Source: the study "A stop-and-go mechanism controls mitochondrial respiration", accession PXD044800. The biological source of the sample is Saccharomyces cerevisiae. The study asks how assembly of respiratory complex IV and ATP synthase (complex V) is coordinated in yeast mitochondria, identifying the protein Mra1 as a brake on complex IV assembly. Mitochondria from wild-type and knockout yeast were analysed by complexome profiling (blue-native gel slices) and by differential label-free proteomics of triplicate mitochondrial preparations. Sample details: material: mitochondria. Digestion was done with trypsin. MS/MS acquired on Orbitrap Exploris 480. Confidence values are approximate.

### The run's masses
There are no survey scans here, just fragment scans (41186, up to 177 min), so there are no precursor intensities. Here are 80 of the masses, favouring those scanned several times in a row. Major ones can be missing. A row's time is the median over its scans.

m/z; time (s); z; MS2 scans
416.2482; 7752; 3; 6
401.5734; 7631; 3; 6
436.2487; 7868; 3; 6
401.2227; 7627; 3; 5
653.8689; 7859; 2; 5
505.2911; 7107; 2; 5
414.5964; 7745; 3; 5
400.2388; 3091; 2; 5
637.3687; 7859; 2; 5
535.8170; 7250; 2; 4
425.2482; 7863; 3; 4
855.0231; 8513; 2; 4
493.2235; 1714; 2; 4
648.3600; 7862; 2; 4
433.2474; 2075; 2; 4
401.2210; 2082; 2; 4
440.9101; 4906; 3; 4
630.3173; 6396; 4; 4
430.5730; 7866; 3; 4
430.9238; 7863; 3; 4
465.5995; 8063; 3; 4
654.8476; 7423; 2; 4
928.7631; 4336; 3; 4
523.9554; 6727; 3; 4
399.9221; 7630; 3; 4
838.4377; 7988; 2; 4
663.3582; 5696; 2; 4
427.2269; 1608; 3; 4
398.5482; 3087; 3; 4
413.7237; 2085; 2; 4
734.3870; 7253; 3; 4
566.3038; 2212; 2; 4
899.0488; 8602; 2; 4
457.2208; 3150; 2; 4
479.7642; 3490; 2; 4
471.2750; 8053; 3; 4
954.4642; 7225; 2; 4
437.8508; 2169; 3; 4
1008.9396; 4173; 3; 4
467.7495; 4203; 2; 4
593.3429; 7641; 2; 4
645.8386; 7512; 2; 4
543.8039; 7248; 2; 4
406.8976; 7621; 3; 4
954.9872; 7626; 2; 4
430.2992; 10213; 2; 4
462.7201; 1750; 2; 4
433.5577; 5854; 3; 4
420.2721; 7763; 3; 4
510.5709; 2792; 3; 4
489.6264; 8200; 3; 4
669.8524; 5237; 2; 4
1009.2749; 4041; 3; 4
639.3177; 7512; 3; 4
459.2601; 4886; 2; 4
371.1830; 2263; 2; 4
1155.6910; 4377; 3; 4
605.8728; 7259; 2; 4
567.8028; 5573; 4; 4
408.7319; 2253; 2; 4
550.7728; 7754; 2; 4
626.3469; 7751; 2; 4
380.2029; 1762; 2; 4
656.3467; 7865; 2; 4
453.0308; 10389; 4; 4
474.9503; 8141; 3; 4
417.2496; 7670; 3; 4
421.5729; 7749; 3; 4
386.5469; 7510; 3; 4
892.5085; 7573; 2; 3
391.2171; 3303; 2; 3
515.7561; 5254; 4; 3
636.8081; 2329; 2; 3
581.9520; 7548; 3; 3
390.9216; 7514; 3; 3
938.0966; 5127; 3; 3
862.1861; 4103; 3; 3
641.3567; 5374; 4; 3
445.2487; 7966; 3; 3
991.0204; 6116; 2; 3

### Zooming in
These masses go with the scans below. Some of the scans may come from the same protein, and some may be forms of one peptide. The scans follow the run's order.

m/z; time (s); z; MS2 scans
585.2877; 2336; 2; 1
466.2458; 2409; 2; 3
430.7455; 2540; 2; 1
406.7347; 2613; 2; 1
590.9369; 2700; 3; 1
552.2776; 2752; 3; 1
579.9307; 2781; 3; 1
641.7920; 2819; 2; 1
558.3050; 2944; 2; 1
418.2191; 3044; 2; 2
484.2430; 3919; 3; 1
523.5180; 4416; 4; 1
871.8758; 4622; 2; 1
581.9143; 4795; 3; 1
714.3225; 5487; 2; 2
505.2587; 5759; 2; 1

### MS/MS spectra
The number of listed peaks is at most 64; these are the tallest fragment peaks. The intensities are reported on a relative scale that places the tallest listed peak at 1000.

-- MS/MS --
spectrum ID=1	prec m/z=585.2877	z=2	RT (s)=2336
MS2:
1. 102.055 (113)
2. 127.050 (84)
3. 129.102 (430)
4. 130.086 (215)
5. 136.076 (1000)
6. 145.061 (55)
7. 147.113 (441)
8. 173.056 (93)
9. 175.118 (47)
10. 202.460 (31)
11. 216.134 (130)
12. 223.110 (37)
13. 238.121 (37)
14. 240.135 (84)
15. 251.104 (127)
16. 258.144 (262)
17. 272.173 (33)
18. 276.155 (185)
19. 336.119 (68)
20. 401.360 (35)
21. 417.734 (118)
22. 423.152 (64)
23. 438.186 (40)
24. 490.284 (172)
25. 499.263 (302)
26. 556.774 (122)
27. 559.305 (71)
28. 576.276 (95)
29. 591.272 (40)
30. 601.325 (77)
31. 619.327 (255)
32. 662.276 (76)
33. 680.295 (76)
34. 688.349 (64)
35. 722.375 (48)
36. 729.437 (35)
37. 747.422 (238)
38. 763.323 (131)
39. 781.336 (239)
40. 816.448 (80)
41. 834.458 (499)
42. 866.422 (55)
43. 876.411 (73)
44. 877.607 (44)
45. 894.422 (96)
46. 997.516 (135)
Sequences that fit:
* GDYSKETIEK (confident)
Protein: Citrate synthase, mitochondrial (CIT1, P00890)
Interpreted peaks: 147.113 = y(1); 276.155 = y(2); 490.284 = y(4); 619.327 = y(5); 747.422 = y(6); 834.458 = y(7); 417.734 = y(7)²⁺; 997.516 = y(8); 499.263 = y(8)²⁺; 556.774 = y(9)²⁺; 173.056 = b(2); 336.119 = b(3); 423.152 = b(4); 680.295 = b(6); 781.336 = b(7); 894.422 = b(8); 129.102 = y(1)-H2O; 130.086 = y(1)-NH3; 258.144 = y(2)-H2O; 601.325 = y(5)-H2O; 816.448 = y(7)-H2O; 662.276 = b(6)-H2O; 763.323 = b(7)-H2O; 876.411 = b(8)-H2O; 145.061 = a(2); 866.422 = a(8); 576.276 = p-H2O²⁺; 216.134 = int(SK); 223.110 = int(YS-CO); 251.104 = int(YS); 102.055 = imm E; 136.076 = imm Y

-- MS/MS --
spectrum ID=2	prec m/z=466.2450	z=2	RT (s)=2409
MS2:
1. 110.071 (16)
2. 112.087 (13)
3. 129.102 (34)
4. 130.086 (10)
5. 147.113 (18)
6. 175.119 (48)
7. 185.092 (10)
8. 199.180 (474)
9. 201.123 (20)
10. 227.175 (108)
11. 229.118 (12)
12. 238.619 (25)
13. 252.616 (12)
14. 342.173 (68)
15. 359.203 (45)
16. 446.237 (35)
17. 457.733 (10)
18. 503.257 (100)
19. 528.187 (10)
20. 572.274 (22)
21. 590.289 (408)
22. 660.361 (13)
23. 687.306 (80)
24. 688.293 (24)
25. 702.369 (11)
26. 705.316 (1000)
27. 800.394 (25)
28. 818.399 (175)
Sequences that fit:
* LLDSGSPSR (confident)
Protein: PUP1 protein homolog (YIL077C, P40508)
Interpreted peaks: 175.119 = y(1); 359.203 = y(3); 446.237 = y(4); 503.257 = y(5); 590.289 = y(6); 705.316 = y(7); 818.399 = y(8); 227.175 = b(2); 572.274 = y(6)-H2O; 687.306 = y(7)-H2O; 688.293 = y(7)-NH3; 800.394 = y(8)-H2O; 199.180 = a(2); 457.733 = p-NH3²⁺; 185.092 = int(SP); 201.123 = int(LD-CO); 229.118 = int(LD); 112.087 = imm R-NH3

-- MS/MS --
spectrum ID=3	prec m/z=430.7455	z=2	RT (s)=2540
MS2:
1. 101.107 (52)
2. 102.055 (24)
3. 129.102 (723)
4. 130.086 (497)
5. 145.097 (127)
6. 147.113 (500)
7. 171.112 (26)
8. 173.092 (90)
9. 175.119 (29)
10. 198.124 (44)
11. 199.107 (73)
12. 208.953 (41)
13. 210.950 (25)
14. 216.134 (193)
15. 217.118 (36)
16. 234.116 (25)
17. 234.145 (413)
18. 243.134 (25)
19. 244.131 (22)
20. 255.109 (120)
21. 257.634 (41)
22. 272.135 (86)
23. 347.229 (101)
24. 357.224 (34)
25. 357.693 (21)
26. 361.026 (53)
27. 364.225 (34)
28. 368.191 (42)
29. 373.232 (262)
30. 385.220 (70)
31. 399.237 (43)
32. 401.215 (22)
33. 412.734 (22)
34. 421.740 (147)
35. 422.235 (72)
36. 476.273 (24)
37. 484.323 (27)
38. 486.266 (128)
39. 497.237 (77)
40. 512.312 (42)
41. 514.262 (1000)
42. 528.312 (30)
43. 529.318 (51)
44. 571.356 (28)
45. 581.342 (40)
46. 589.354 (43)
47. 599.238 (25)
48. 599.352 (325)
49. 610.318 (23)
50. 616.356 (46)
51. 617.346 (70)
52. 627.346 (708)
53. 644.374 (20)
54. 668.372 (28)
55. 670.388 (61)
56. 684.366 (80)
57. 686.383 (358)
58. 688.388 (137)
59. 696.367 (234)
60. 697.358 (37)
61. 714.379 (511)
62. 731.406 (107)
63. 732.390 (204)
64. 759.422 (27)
Sequences that fit:
* DRLELSK (confident)
Protein: PUP1 protein homolog (YIL077C, P40508)
Interpreted peaks: 147.113 = y(1); 234.145 = y(2); 347.229 = y(3); 476.273 = y(4); 589.354 = y(5); 373.232 = y(6)²⁺; 272.135 = b(2); 385.220 = b(3); 514.262 = b(4); 257.634 = b(4)²⁺; 627.346 = b(5); 714.379 = b(6); 357.693 = b(6)²⁺; 129.102 = y(1)-H2O; 130.086 = y(1)-NH3; 216.134 = y(2)-H2O; 217.118 = y(2)-NH3; 364.225 = y(6)-H2O²⁺; 255.109 = b(2)-NH3; 368.191 = b(3)-NH3; 497.237 = b(4)-NH3; 610.318 = b(5)-NH3; 696.367 = b(6)-H2O; 697.358 = b(6)-NH3; 357.224 = a(3); 486.266 = a(4); 599.352 = a(5); 686.383 = a(6); 421.740 = p-H2O²⁺; 422.235 = p-NH3²⁺; 243.134 = int(LE); 399.237 = int(RLE); 101.107 = imm K; 102.055 = imm E

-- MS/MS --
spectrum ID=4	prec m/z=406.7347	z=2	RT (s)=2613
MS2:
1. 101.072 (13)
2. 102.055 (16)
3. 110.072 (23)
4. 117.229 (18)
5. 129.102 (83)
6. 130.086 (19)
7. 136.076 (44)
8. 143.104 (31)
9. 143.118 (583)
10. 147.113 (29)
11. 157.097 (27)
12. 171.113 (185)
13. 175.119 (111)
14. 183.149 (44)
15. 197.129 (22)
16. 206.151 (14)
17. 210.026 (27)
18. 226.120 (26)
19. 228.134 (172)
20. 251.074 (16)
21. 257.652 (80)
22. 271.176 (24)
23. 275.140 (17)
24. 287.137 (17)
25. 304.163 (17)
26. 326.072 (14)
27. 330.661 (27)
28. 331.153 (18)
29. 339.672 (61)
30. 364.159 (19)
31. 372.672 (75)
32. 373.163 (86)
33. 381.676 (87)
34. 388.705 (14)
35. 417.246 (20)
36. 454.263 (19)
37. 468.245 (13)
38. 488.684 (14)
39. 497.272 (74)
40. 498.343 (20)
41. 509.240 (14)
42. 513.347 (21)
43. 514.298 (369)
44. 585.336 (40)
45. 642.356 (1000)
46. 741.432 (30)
Sequences that fit:
* AVGAPIER (confident)
Protein: Citrate synthase, mitochondrial (CIT1, P00890)
Interpreted peaks: 175.119 = y(1); 304.163 = y(2); 417.246 = y(3); 514.298 = y(4); 257.652 = y(4)²⁺; 585.336 = y(5); 642.356 = y(6); 741.432 = y(7); 171.113 = b(2); 228.134 = b(3); 287.137 = y(2)-NH3; 497.272 = y(4)-NH3; 143.118 = a(2); 129.102 = int(VG-CO); 157.097 = int(VG); 226.120 = int(GAP); 102.055 = imm E

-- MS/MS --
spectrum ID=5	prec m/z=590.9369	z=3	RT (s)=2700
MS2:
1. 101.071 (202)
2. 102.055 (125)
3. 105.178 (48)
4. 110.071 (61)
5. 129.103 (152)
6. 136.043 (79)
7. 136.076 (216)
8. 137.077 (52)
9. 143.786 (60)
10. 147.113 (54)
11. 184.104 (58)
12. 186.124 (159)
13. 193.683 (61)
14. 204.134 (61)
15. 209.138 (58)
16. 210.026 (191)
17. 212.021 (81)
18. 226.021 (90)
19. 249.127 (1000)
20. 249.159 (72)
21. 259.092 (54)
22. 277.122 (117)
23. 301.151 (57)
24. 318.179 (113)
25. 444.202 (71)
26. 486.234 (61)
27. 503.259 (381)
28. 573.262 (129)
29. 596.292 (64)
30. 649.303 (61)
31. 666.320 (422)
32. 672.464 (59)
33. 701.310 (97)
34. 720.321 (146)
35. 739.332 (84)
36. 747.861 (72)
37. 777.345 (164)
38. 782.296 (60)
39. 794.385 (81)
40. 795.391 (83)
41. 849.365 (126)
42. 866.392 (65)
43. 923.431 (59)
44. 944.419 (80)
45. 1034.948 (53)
Sequences that fit:
* M(diox)LGKEEEQQYGQNGK (probable)
Protein: PUP1 protein homolog (YIL077C, P40508)
Interpreted peaks: 147.113 = y(1); 204.134 = y(2); 318.179 = y(3); 503.259 = y(5); 666.320 = y(6); 794.385 = y(7); 277.122 = b(2); 720.321 = b(6); 849.365 = b(7); 129.103 = y(1)-H2O; 186.124 = y(2)-H2O; 301.151 = y(3)-NH3; 486.234 = y(5)-NH3; 649.303 = y(6)-NH3; 777.345 = y(7)-NH3; 739.332 = y(13)-NH3²⁺; 795.391 = y(14)-H2O²⁺; 573.262 = b(5)-H2O; 136.043 = a(1); 249.127 = a(2); 259.092 = int(EE); 101.071 = imm Q; 102.055 = imm E; 136.076 = imm Y

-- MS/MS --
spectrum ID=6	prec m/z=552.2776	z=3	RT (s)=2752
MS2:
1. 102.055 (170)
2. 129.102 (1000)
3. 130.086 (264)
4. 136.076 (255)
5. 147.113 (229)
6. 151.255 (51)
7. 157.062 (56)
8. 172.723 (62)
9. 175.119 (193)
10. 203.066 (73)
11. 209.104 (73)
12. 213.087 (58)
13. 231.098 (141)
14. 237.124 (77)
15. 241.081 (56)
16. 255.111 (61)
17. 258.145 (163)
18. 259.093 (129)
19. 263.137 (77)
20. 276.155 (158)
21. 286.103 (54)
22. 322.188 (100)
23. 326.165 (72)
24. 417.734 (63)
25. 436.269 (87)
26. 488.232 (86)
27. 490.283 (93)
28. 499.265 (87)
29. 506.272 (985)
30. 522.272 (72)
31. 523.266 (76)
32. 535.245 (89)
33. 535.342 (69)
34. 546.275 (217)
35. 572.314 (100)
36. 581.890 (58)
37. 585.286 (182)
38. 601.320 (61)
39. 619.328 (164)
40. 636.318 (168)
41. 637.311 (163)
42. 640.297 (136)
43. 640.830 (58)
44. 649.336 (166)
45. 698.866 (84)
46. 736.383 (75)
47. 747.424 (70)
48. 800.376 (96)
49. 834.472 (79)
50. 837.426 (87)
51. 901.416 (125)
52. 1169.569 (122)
Against scan 1, the neutral mass is about 485.25 Da heavier. The peaks in common include that scan's y(1), y(2), y(4), y(5), y(6), y(7)²⁺ and y(8)²⁺.
Sequences that fit:
* EEVKGDYSKETIEK (confident)
Protein: Citrate synthase, mitochondrial (CIT1, P00890)
Interpreted peaks: 147.113 = y(1); 276.155 = y(2); 490.283 = y(4); 619.328 = y(5); 747.424 = y(6); 417.734 = y(7)²⁺; 499.265 = y(8)²⁺; 1169.569 = y(10); 585.286 = y(10)²⁺; 649.336 = y(11)²⁺; 698.866 = y(12)²⁺; 259.093 = b(2); 129.102 = y(1)-H2O; 130.086 = y(1)-NH3; 258.145 = y(2)-H2O; 601.320 = y(5)-H2O; 640.830 = y(11)-NH3²⁺; 241.081 = b(2)-H2O; 263.137 = b(5)-H2O²⁺; 640.297 = b(6)-H2O; 102.055 = a(1); 231.098 = a(2); 546.275 = p-H2O³⁺; 136.076 = imm Y

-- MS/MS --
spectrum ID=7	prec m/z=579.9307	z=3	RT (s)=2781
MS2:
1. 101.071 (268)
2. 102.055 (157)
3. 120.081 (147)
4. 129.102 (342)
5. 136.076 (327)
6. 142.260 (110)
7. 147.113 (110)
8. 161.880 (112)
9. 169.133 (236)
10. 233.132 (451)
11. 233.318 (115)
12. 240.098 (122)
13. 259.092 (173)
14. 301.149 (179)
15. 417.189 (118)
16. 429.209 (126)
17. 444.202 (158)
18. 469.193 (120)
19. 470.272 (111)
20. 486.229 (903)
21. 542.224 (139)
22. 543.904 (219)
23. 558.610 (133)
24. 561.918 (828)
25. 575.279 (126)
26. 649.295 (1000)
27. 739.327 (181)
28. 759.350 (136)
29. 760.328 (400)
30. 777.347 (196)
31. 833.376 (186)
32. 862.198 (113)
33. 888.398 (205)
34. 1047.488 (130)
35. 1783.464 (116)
Sequences that fit:
* M(ox)LGKEEEQQYGQN(-nh3)GK (likely)
* M(ox)LGKEEEQQYGQ(-nh3)NGK (unlikely)
Protein: PUP1 protein homolog (YIL077C, P40508), if the peptide is right
Interpreted peaks (first sequence): 147.113 = y(1); 301.149 = y(3); 429.209 = y(4); 486.229 = y(5); 649.295 = y(6); 777.347 = y(7); 739.327 = y(13)²⁺; 575.279 = b(5); 833.376 = b(7); 417.189 = b(7)²⁺; 129.102 = y(1)-H2O; 760.328 = y(7)-NH3; 888.398 = y(8)-NH3; 233.132 = a(2); 259.092 = int(EE); 101.071 = imm Q; 102.055 = imm E; 136.076 = imm Y

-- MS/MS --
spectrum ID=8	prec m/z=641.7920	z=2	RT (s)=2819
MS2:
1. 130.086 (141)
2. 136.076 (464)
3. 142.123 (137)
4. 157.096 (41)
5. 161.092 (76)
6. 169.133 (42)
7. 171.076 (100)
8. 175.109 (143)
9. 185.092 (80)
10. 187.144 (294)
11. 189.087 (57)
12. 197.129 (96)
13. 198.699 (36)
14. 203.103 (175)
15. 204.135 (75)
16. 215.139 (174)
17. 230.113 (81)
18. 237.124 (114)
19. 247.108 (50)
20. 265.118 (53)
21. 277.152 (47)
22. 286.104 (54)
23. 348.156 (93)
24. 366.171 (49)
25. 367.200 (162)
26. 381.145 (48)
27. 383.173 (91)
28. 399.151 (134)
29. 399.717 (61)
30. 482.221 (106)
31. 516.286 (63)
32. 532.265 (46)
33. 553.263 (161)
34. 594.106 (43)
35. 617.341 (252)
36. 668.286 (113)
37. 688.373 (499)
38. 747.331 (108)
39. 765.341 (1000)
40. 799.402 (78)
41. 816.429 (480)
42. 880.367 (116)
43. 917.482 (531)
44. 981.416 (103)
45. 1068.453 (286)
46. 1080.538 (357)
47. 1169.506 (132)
Sequences that fit:
* ITSTDPN(deam)ADYGK (confident)
Protein: Citrate synthase, mitochondrial (CIT1, P00890)
Interpreted peaks: 204.135 = y(2); 367.200 = y(3); 482.221 = y(4); 553.263 = y(5); 668.286 = y(6); 765.341 = y(7); 383.173 = y(7)²⁺; 880.367 = y(8); 981.416 = y(9); 1068.453 = y(10); 1169.506 = y(11); 215.139 = b(2); 130.086 = y(1)-NH3; 747.331 = y(7)-H2O; 197.129 = b(2)-H2O; 187.144 = a(2); 161.092 = int(TS-CO); 171.076 = int(TS-H2O); 189.087 = int(TS); 399.151 = int(DPN(deam)A); 136.076 = imm Y

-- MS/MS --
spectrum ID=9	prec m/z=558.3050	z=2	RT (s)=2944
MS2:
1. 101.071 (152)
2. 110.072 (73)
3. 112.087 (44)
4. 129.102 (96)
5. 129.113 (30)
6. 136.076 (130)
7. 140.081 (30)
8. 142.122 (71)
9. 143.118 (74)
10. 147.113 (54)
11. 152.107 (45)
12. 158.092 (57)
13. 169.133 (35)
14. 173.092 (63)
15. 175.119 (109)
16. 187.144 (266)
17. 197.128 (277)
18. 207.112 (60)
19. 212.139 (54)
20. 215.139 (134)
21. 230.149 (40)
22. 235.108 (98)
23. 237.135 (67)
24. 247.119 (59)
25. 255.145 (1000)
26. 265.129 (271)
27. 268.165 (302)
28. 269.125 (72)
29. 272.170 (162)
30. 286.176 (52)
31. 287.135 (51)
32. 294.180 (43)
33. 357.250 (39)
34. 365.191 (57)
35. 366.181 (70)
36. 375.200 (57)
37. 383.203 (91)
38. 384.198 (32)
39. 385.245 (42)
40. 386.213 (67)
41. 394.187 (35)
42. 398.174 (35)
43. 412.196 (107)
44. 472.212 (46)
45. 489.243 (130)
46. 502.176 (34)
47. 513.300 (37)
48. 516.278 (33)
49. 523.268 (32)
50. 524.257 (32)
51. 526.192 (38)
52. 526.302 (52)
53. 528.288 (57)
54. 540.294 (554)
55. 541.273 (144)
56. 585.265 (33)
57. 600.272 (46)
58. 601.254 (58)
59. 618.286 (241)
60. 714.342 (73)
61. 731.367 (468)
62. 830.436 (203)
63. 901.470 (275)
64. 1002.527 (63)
Sequences that fit:
* LTAVIENNNK (confident)
Protein: Mitochondrial distribution and morphology protein 32 (MDM32, Q12171)
Interpreted peaks: 147.113 = y(1); 375.200 = y(3); 489.243 = y(4); 618.286 = y(5); 731.367 = y(6); 366.181 = y(6)²⁺; 830.436 = y(7); 901.470 = y(8); 1002.527 = y(9); 215.139 = b(2); 286.176 = b(3); 385.245 = b(4); 129.102 = y(1)-H2O; 472.212 = y(4)-NH3; 600.272 = y(5)-H2O; 601.254 = y(5)-NH3; 714.342 = y(6)-NH3; 197.128 = b(2)-H2O; 268.165 = b(3)-H2O; 187.144 = a(2); 357.250 = a(4)

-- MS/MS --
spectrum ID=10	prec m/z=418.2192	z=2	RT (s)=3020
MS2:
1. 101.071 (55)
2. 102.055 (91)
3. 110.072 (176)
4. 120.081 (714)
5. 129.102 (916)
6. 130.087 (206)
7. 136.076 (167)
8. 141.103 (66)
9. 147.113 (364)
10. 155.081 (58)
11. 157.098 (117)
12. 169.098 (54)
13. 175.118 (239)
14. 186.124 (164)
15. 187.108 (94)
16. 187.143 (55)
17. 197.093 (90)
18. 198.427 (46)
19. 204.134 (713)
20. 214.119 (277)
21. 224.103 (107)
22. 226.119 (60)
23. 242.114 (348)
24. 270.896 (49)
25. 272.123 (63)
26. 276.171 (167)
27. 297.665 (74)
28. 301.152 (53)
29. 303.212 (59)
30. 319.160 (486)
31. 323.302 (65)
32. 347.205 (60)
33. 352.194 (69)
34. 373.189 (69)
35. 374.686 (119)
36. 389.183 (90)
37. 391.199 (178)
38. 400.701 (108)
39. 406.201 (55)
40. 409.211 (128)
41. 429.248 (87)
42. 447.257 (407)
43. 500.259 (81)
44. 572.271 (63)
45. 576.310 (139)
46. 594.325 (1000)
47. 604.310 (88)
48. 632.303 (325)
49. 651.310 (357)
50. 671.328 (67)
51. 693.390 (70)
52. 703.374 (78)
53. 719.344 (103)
Sequences that fit:
* (fo)-NVFKDGK (probable)
Protein: Citrate synthase, mitochondrial (CIT1, P00890) (or a close relative)
Interpreted peaks: 147.113 = y(1); 204.134 = y(2); 319.160 = y(3); 447.257 = y(4); 594.325 = y(5); 297.665 = y(5)²⁺; 693.390 = y(6); 347.205 = y(6)²⁺; 242.114 = b(2); 389.183 = b(3); 632.303 = b(5); 129.102 = y(1)-H2O; 130.087 = y(1)-NH3; 186.124 = y(2)-H2O; 187.108 = y(2)-NH3; 301.152 = y(3)-H2O; 429.248 = y(4)-H2O; 576.310 = y(5)-H2O; 224.103 = b(2)-H2O; 214.119 = a(2); 604.310 = a(5); 409.211 = p-H2O²⁺; 276.171 = int(FK); 391.199 = int(FKD); 120.081 = imm F

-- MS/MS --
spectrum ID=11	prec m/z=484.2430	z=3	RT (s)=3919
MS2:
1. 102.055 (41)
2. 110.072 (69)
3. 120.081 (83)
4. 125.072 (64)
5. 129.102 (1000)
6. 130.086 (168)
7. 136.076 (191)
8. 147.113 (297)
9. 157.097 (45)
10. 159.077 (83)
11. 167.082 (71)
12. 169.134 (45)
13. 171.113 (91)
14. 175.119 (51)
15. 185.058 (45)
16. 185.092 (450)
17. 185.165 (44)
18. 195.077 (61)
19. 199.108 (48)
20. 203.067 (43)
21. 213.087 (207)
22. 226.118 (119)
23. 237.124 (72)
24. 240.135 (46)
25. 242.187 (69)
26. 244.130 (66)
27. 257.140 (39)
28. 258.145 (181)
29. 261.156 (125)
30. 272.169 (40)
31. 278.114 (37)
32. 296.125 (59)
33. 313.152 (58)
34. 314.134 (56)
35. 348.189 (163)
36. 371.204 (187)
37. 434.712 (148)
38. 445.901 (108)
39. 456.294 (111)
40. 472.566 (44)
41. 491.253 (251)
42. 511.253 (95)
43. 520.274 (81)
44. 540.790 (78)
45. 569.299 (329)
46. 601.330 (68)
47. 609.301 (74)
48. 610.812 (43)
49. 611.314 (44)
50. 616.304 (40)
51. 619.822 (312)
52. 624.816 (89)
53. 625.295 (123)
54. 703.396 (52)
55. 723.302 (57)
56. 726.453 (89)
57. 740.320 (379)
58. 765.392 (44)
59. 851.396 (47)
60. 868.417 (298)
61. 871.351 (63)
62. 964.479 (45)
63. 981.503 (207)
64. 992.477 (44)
Sequences that fit:
* DPTGVLKDNYSNK (confident)
Protein: PUP1 protein homolog (YIL077C, P40508)
Interpreted peaks: 147.113 = y(1); 261.156 = y(2); 348.189 = y(3); 511.253 = y(4); 625.295 = y(5); 313.152 = y(5)²⁺; 740.320 = y(6); 868.417 = y(7); 434.712 = y(7)²⁺; 981.503 = y(8); 491.253 = y(8)²⁺; 540.790 = y(9)²⁺; 569.299 = y(10)²⁺; 619.822 = y(11)²⁺; 445.901 = y(12)³⁺; 213.087 = b(2); 314.134 = b(3); 129.102 = y(1)-H2O; 130.086 = y(1)-NH3; 244.130 = y(2)-NH3; 723.302 = y(6)-NH3; 851.396 = y(7)-NH3; 964.479 = y(8)-NH3; 610.812 = y(11)-H2O²⁺; 611.314 = y(11)-NH3²⁺; 195.077 = b(2)-H2O; 296.125 = b(3)-H2O; 185.092 = a(2); 157.097 = int(GV); 159.077 = int(TG); 171.113 = int(PT-CO); 199.108 = int(PT); 240.135 = int(TGV-H2O); 242.187 = int(LK); 258.145 = int(TGV); 278.114 = int(NY); 136.076 = imm Y

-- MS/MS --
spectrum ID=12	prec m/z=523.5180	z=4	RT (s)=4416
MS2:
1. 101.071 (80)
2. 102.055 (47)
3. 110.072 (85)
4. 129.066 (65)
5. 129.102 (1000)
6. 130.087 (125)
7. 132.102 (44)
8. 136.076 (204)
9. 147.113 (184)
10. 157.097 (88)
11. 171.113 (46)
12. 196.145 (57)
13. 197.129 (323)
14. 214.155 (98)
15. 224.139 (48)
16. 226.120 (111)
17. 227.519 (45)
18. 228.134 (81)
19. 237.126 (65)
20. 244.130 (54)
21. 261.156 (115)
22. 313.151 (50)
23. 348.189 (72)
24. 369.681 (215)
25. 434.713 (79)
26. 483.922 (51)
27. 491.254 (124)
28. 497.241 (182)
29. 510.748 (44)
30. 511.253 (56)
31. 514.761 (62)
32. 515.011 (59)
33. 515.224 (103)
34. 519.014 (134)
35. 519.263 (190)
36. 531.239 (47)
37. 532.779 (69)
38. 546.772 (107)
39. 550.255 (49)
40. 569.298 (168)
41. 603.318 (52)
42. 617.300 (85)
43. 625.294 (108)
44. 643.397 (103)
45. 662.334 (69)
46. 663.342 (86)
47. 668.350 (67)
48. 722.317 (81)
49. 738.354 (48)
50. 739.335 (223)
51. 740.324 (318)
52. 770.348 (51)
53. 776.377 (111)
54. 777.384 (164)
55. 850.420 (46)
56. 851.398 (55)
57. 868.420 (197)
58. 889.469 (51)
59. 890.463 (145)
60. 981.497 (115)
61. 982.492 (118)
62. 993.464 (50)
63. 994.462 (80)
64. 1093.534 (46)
Against scan 11, the neutral mass is about 640.34 Da heavier. Shared peaks include scan 11's y(5), y(5)²⁺, y(6), y(7), y(7)²⁺, y(8), y(8)²⁺ and y(10)²⁺.
Sequences that fit:
* QLNERDPTGVLKDNYSNK (confident)
Protein: PUP1 protein homolog (YIL077C, P40508)
Interpreted peaks: 147.113 = y(1); 261.156 = y(2); 348.189 = y(3); 511.253 = y(4); 625.294 = y(5); 313.151 = y(5)²⁺; 740.324 = y(6); 868.420 = y(7); 434.713 = y(7)²⁺; 981.497 = y(8); 491.254 = y(8)²⁺; 569.298 = y(10)²⁺; 668.350 = y(12)²⁺; 617.300 = y(16)³⁺; 129.102 = y(1)-H2O; 130.087 = y(1)-NH3; 244.130 = y(2)-NH3; 722.317 = y(6)-H2O; 851.398 = y(7)-NH3; 224.139 = b(2)-H2O; 738.354 = b(6)-H2O; 739.335 = b(6)-NH3; 369.681 = b(6)-H2O²⁺; 993.464 = b(9)-H2O; 994.462 = b(9)-NH3; 497.241 = b(9)-H2O²⁺; 1093.534 = b(10)-NH3; 546.772 = b(10)-H2O²⁺; 603.318 = b(11)-H2O²⁺; 101.071 = a(1); 214.155 = a(2); 519.014 = p-H2O⁴⁺; 519.263 = p-NH3⁴⁺; 157.097 = int(GV); 228.134 = int(LN); 515.224 = int(NERD); 102.055 = imm E; 136.076 = imm Y; 982.492 = y(8) M+1

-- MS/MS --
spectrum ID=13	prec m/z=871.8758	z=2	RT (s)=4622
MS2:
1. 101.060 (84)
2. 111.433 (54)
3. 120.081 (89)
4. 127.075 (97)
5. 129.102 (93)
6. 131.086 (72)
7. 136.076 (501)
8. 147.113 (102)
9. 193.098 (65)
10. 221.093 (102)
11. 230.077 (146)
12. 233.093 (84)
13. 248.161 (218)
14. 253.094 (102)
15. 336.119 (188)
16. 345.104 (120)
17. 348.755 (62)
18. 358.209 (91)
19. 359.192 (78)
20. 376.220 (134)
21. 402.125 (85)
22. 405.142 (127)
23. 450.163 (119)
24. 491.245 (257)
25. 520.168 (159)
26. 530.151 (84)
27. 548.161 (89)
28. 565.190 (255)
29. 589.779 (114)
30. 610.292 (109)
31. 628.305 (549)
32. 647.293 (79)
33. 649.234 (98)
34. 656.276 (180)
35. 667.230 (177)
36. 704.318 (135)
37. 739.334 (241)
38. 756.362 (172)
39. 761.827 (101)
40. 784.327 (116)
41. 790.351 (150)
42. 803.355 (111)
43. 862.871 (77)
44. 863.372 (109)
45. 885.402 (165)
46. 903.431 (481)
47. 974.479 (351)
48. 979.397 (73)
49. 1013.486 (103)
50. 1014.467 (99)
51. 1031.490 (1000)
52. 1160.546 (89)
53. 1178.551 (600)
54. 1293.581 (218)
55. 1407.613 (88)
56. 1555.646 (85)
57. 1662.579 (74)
Sequences that fit:
* YGDNDFGAFQHDQTK (confident)
Protein: PUP1 protein homolog (YIL077C, P40508)
Interpreted peaks: 147.113 = y(1); 248.161 = y(2); 376.220 = y(3); 491.245 = y(4); 628.305 = y(5); 756.362 = y(6); 903.431 = y(7); 974.479 = y(8); 1031.490 = y(9); 1178.551 = y(10); 589.779 = y(10)²⁺; 1293.581 = y(11); 647.293 = y(11)²⁺; 1407.613 = y(12); 704.318 = y(12)²⁺; 761.827 = y(13)²⁺; 790.351 = y(14)²⁺; 221.093 = b(2); 336.119 = b(3); 450.163 = b(4); 565.190 = b(5); 129.102 = y(1)-H2O; 358.209 = y(3)-H2O; 359.192 = y(3)-NH3; 610.292 = y(5)-H2O; 739.334 = y(6)-NH3; 1013.486 = y(9)-H2O; 1014.467 = y(9)-NH3; 1160.546 = y(10)-H2O; 548.161 = b(5)-NH3; 193.098 = a(2); 862.871 = p-H2O²⁺; 863.372 = p-NH3²⁺; 230.077 = int(DN); 253.094 = int(HD); 345.104 = int(DND); 402.125 = int(GDND); 120.081 = imm F; 136.076 = imm Y

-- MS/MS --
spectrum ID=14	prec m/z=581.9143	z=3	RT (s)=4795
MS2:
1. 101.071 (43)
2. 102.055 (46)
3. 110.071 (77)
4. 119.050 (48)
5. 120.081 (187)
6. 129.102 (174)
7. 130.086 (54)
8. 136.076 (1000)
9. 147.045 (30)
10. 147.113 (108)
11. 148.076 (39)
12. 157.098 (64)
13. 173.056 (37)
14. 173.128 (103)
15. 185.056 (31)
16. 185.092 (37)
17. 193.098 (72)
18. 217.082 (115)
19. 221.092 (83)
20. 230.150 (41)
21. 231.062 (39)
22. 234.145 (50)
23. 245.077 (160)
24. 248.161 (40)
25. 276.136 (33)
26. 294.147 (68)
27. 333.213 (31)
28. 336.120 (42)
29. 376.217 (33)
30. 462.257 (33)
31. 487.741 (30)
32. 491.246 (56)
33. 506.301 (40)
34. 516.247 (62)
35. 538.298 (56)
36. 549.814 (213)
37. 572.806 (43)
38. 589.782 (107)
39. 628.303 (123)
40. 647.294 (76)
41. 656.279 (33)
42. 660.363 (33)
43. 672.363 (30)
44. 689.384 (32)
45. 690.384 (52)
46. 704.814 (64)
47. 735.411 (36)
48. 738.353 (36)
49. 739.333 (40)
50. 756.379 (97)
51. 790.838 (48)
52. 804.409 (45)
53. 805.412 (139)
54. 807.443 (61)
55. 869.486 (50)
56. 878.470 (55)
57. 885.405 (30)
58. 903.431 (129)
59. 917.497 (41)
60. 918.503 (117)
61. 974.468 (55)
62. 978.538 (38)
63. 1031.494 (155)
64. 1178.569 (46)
Against scan 13, the neutral mass is about 0.98 Da heavier. The peaks in common include that scan's y(4), y(5), y(7), y(8), y(9), y(10), y(10)²⁺ and y(11)²⁺. Moved by the same mass, divided by the ion's charge: scan 13's y(12)²⁺ to 704.814, y(14)²⁺ to 790.838.
Sequences that fit:
* YGDN(deam)DFGAFQHDQTK (confident)
Protein: PUP1 protein homolog (YIL077C, P40508)
Interpreted peaks: 147.113 = y(1); 248.161 = y(2); 376.217 = y(3); 491.246 = y(4); 628.303 = y(5); 903.431 = y(7); 974.468 = y(8); 487.741 = y(8)²⁺; 1031.494 = y(9); 516.247 = y(9)²⁺; 1178.569 = y(10); 589.782 = y(10)²⁺; 647.294 = y(11)²⁺; 704.814 = y(12)²⁺; 790.838 = y(14)²⁺; 221.092 = b(2); 336.120 = b(3); 129.102 = y(1)-H2O; 130.086 = y(1)-NH3; 230.150 = y(2)-H2O; 738.353 = y(6)-H2O; 739.333 = y(6)-NH3; 885.405 = y(7)-H2O; 193.098 = a(2); 173.056 = int(GD); 231.062 = int(DN(deam)); 276.136 = int(FQ); 101.071 = imm Q; 110.071 = imm H; 120.081 = imm F; 136.076 = imm Y

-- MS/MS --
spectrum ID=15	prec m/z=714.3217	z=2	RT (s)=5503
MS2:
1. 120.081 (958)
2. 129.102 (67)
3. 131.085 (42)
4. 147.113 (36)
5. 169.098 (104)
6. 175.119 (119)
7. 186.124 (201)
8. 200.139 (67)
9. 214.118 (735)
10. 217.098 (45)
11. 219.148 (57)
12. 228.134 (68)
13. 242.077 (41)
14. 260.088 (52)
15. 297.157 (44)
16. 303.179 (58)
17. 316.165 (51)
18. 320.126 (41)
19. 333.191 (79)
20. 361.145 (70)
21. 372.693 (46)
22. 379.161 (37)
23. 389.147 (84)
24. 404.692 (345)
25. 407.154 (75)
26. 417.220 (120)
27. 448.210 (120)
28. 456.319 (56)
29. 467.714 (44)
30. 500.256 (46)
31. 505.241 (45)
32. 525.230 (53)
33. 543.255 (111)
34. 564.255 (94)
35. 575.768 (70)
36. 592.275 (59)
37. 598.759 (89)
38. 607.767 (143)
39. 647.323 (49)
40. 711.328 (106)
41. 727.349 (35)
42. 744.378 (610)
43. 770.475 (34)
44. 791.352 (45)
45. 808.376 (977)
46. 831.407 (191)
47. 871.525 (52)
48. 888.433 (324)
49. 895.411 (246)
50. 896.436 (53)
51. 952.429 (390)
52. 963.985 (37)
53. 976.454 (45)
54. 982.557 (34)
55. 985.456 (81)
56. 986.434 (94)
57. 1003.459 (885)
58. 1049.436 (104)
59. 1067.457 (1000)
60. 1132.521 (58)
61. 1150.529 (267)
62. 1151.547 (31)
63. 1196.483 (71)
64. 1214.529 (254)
Sequences that fit:
* GGVFN(deam)GSPFM(ox)NQR (confident)
Protein: PUP1 protein homolog (YIL077C, P40508)
Interpreted peaks: 175.119 = y(1); 303.179 = y(2); 417.220 = y(3); 564.255 = y(4); 711.328 = y(5); 808.376 = y(6); 404.692 = y(6)²⁺; 895.411 = y(7); 448.210 = y(7)²⁺; 952.429 = y(8); 1067.457 = y(9); 1214.529 = y(10); 607.767 = y(10)²⁺; 214.118 = b(3); 500.256 = y(4)-CH4SO; 647.323 = y(5)-CH4SO; 744.378 = y(6)-CH4SO; 791.352 = y(6)-NH3; 372.693 = y(6)-CH4SO²⁺; 831.407 = y(7)-CH4SO; 888.433 = y(8)-CH4SO; 467.714 = y(8)-H2O²⁺; 1003.459 = y(9)-CH4SO; 525.230 = y(9)-H2O²⁺; 1150.529 = y(10)-CH4SO; 575.768 = y(10)-CH4SO²⁺; 598.759 = y(10)-H2O²⁺; 186.124 = a(3); 242.077 = int(N(deam)GS-H2O); 260.088 = int(N(deam)GS); 320.126 = int(FN(deam)G); 407.154 = int(FN(deam)GS); 120.081 = imm F

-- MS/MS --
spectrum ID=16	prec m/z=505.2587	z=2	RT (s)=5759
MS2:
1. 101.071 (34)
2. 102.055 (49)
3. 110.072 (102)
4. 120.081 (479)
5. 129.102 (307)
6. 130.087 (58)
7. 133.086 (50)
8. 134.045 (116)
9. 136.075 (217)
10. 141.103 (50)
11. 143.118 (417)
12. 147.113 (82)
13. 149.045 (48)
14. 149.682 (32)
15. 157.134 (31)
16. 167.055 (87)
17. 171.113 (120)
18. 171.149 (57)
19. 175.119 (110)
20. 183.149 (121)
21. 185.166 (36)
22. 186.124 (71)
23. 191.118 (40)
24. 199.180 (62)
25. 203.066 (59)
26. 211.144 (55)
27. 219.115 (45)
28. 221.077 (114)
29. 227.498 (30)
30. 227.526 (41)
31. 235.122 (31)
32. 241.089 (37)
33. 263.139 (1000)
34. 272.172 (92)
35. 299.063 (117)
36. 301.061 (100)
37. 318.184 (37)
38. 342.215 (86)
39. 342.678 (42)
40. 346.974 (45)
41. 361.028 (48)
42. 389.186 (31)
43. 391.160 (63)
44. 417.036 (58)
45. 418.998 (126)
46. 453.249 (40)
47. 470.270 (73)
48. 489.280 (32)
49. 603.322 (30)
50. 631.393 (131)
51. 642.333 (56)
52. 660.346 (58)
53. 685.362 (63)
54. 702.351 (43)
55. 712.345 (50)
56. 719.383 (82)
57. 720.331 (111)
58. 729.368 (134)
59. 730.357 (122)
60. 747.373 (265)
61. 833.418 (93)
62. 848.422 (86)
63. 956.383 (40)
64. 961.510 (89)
Sequences that fit:
* KGGVFNGSPF (confident)
Protein: PUP1 protein homolog (YIL077C, P40508)
Interpreted peaks: 263.139 = y(2); 186.124 = b(2); 342.215 = b(4); 489.280 = b(5); 603.322 = b(6); 660.346 = b(7); 747.373 = b(8); 389.186 = y(4)-H2O; 642.333 = b(7)-H2O; 729.368 = b(8)-H2O; 730.357 = b(8)-NH3; 719.383 = a(8); 120.081 = imm F

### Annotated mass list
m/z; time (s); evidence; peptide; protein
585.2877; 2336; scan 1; GDYSKETIEK; CIT1
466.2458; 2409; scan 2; LLDSGSPSR; YIL077C
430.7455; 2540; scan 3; DRLELSK; YIL077C
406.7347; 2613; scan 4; AVGAPIER; CIT1
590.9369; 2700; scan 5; M(diox)LGKEEEQQYGQNGK; YIL077C
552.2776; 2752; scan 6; EEVKGDYSKETIEK; CIT1
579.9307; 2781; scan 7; M(ox)LGKEEEQQYGQN(-nh3)GK (uncertain); YIL077C, if the peptide is right
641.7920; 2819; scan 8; ITSTDPN(deam)ADYGK; CIT1
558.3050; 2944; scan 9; LTAVIENNNK; MDM32
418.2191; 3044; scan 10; (fo)-NVFKDGK; CIT1 (or a close relative)
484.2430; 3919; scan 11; DPTGVLKDNYSNK; YIL077C
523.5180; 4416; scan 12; QLNERDPTGVLKDNYSNK; YIL077C
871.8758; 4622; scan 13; YGDNDFGAFQHDQTK; YIL077C
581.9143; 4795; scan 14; YGDN(deam)DFGAFQHDQTK; YIL077C
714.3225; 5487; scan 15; GGVFN(deam)GSPFM(ox)NQR; YIL077C
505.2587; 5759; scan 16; KGGVFNGSPF; YIL077C

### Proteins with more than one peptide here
- Scans 1, 4, 6, 8 and 10: 5 peptides of Citrate synthase, mitochondrial (CIT1, P00890). These scans cover residues 231-249, 328-341 and 452-459 of its 479 residues. 1 of the peptides could also come from a close relative.
- Scans 2, 3, 5, 11, 12, 13, 14, 15 and 16: 8 peptides of PUP1 protein homolog (YIL077C, P40508). These scans cover residues 1-15, 50-56, 122-154, 168-176 and 204-217 of its 320 residues. Scan 7 may belong here too.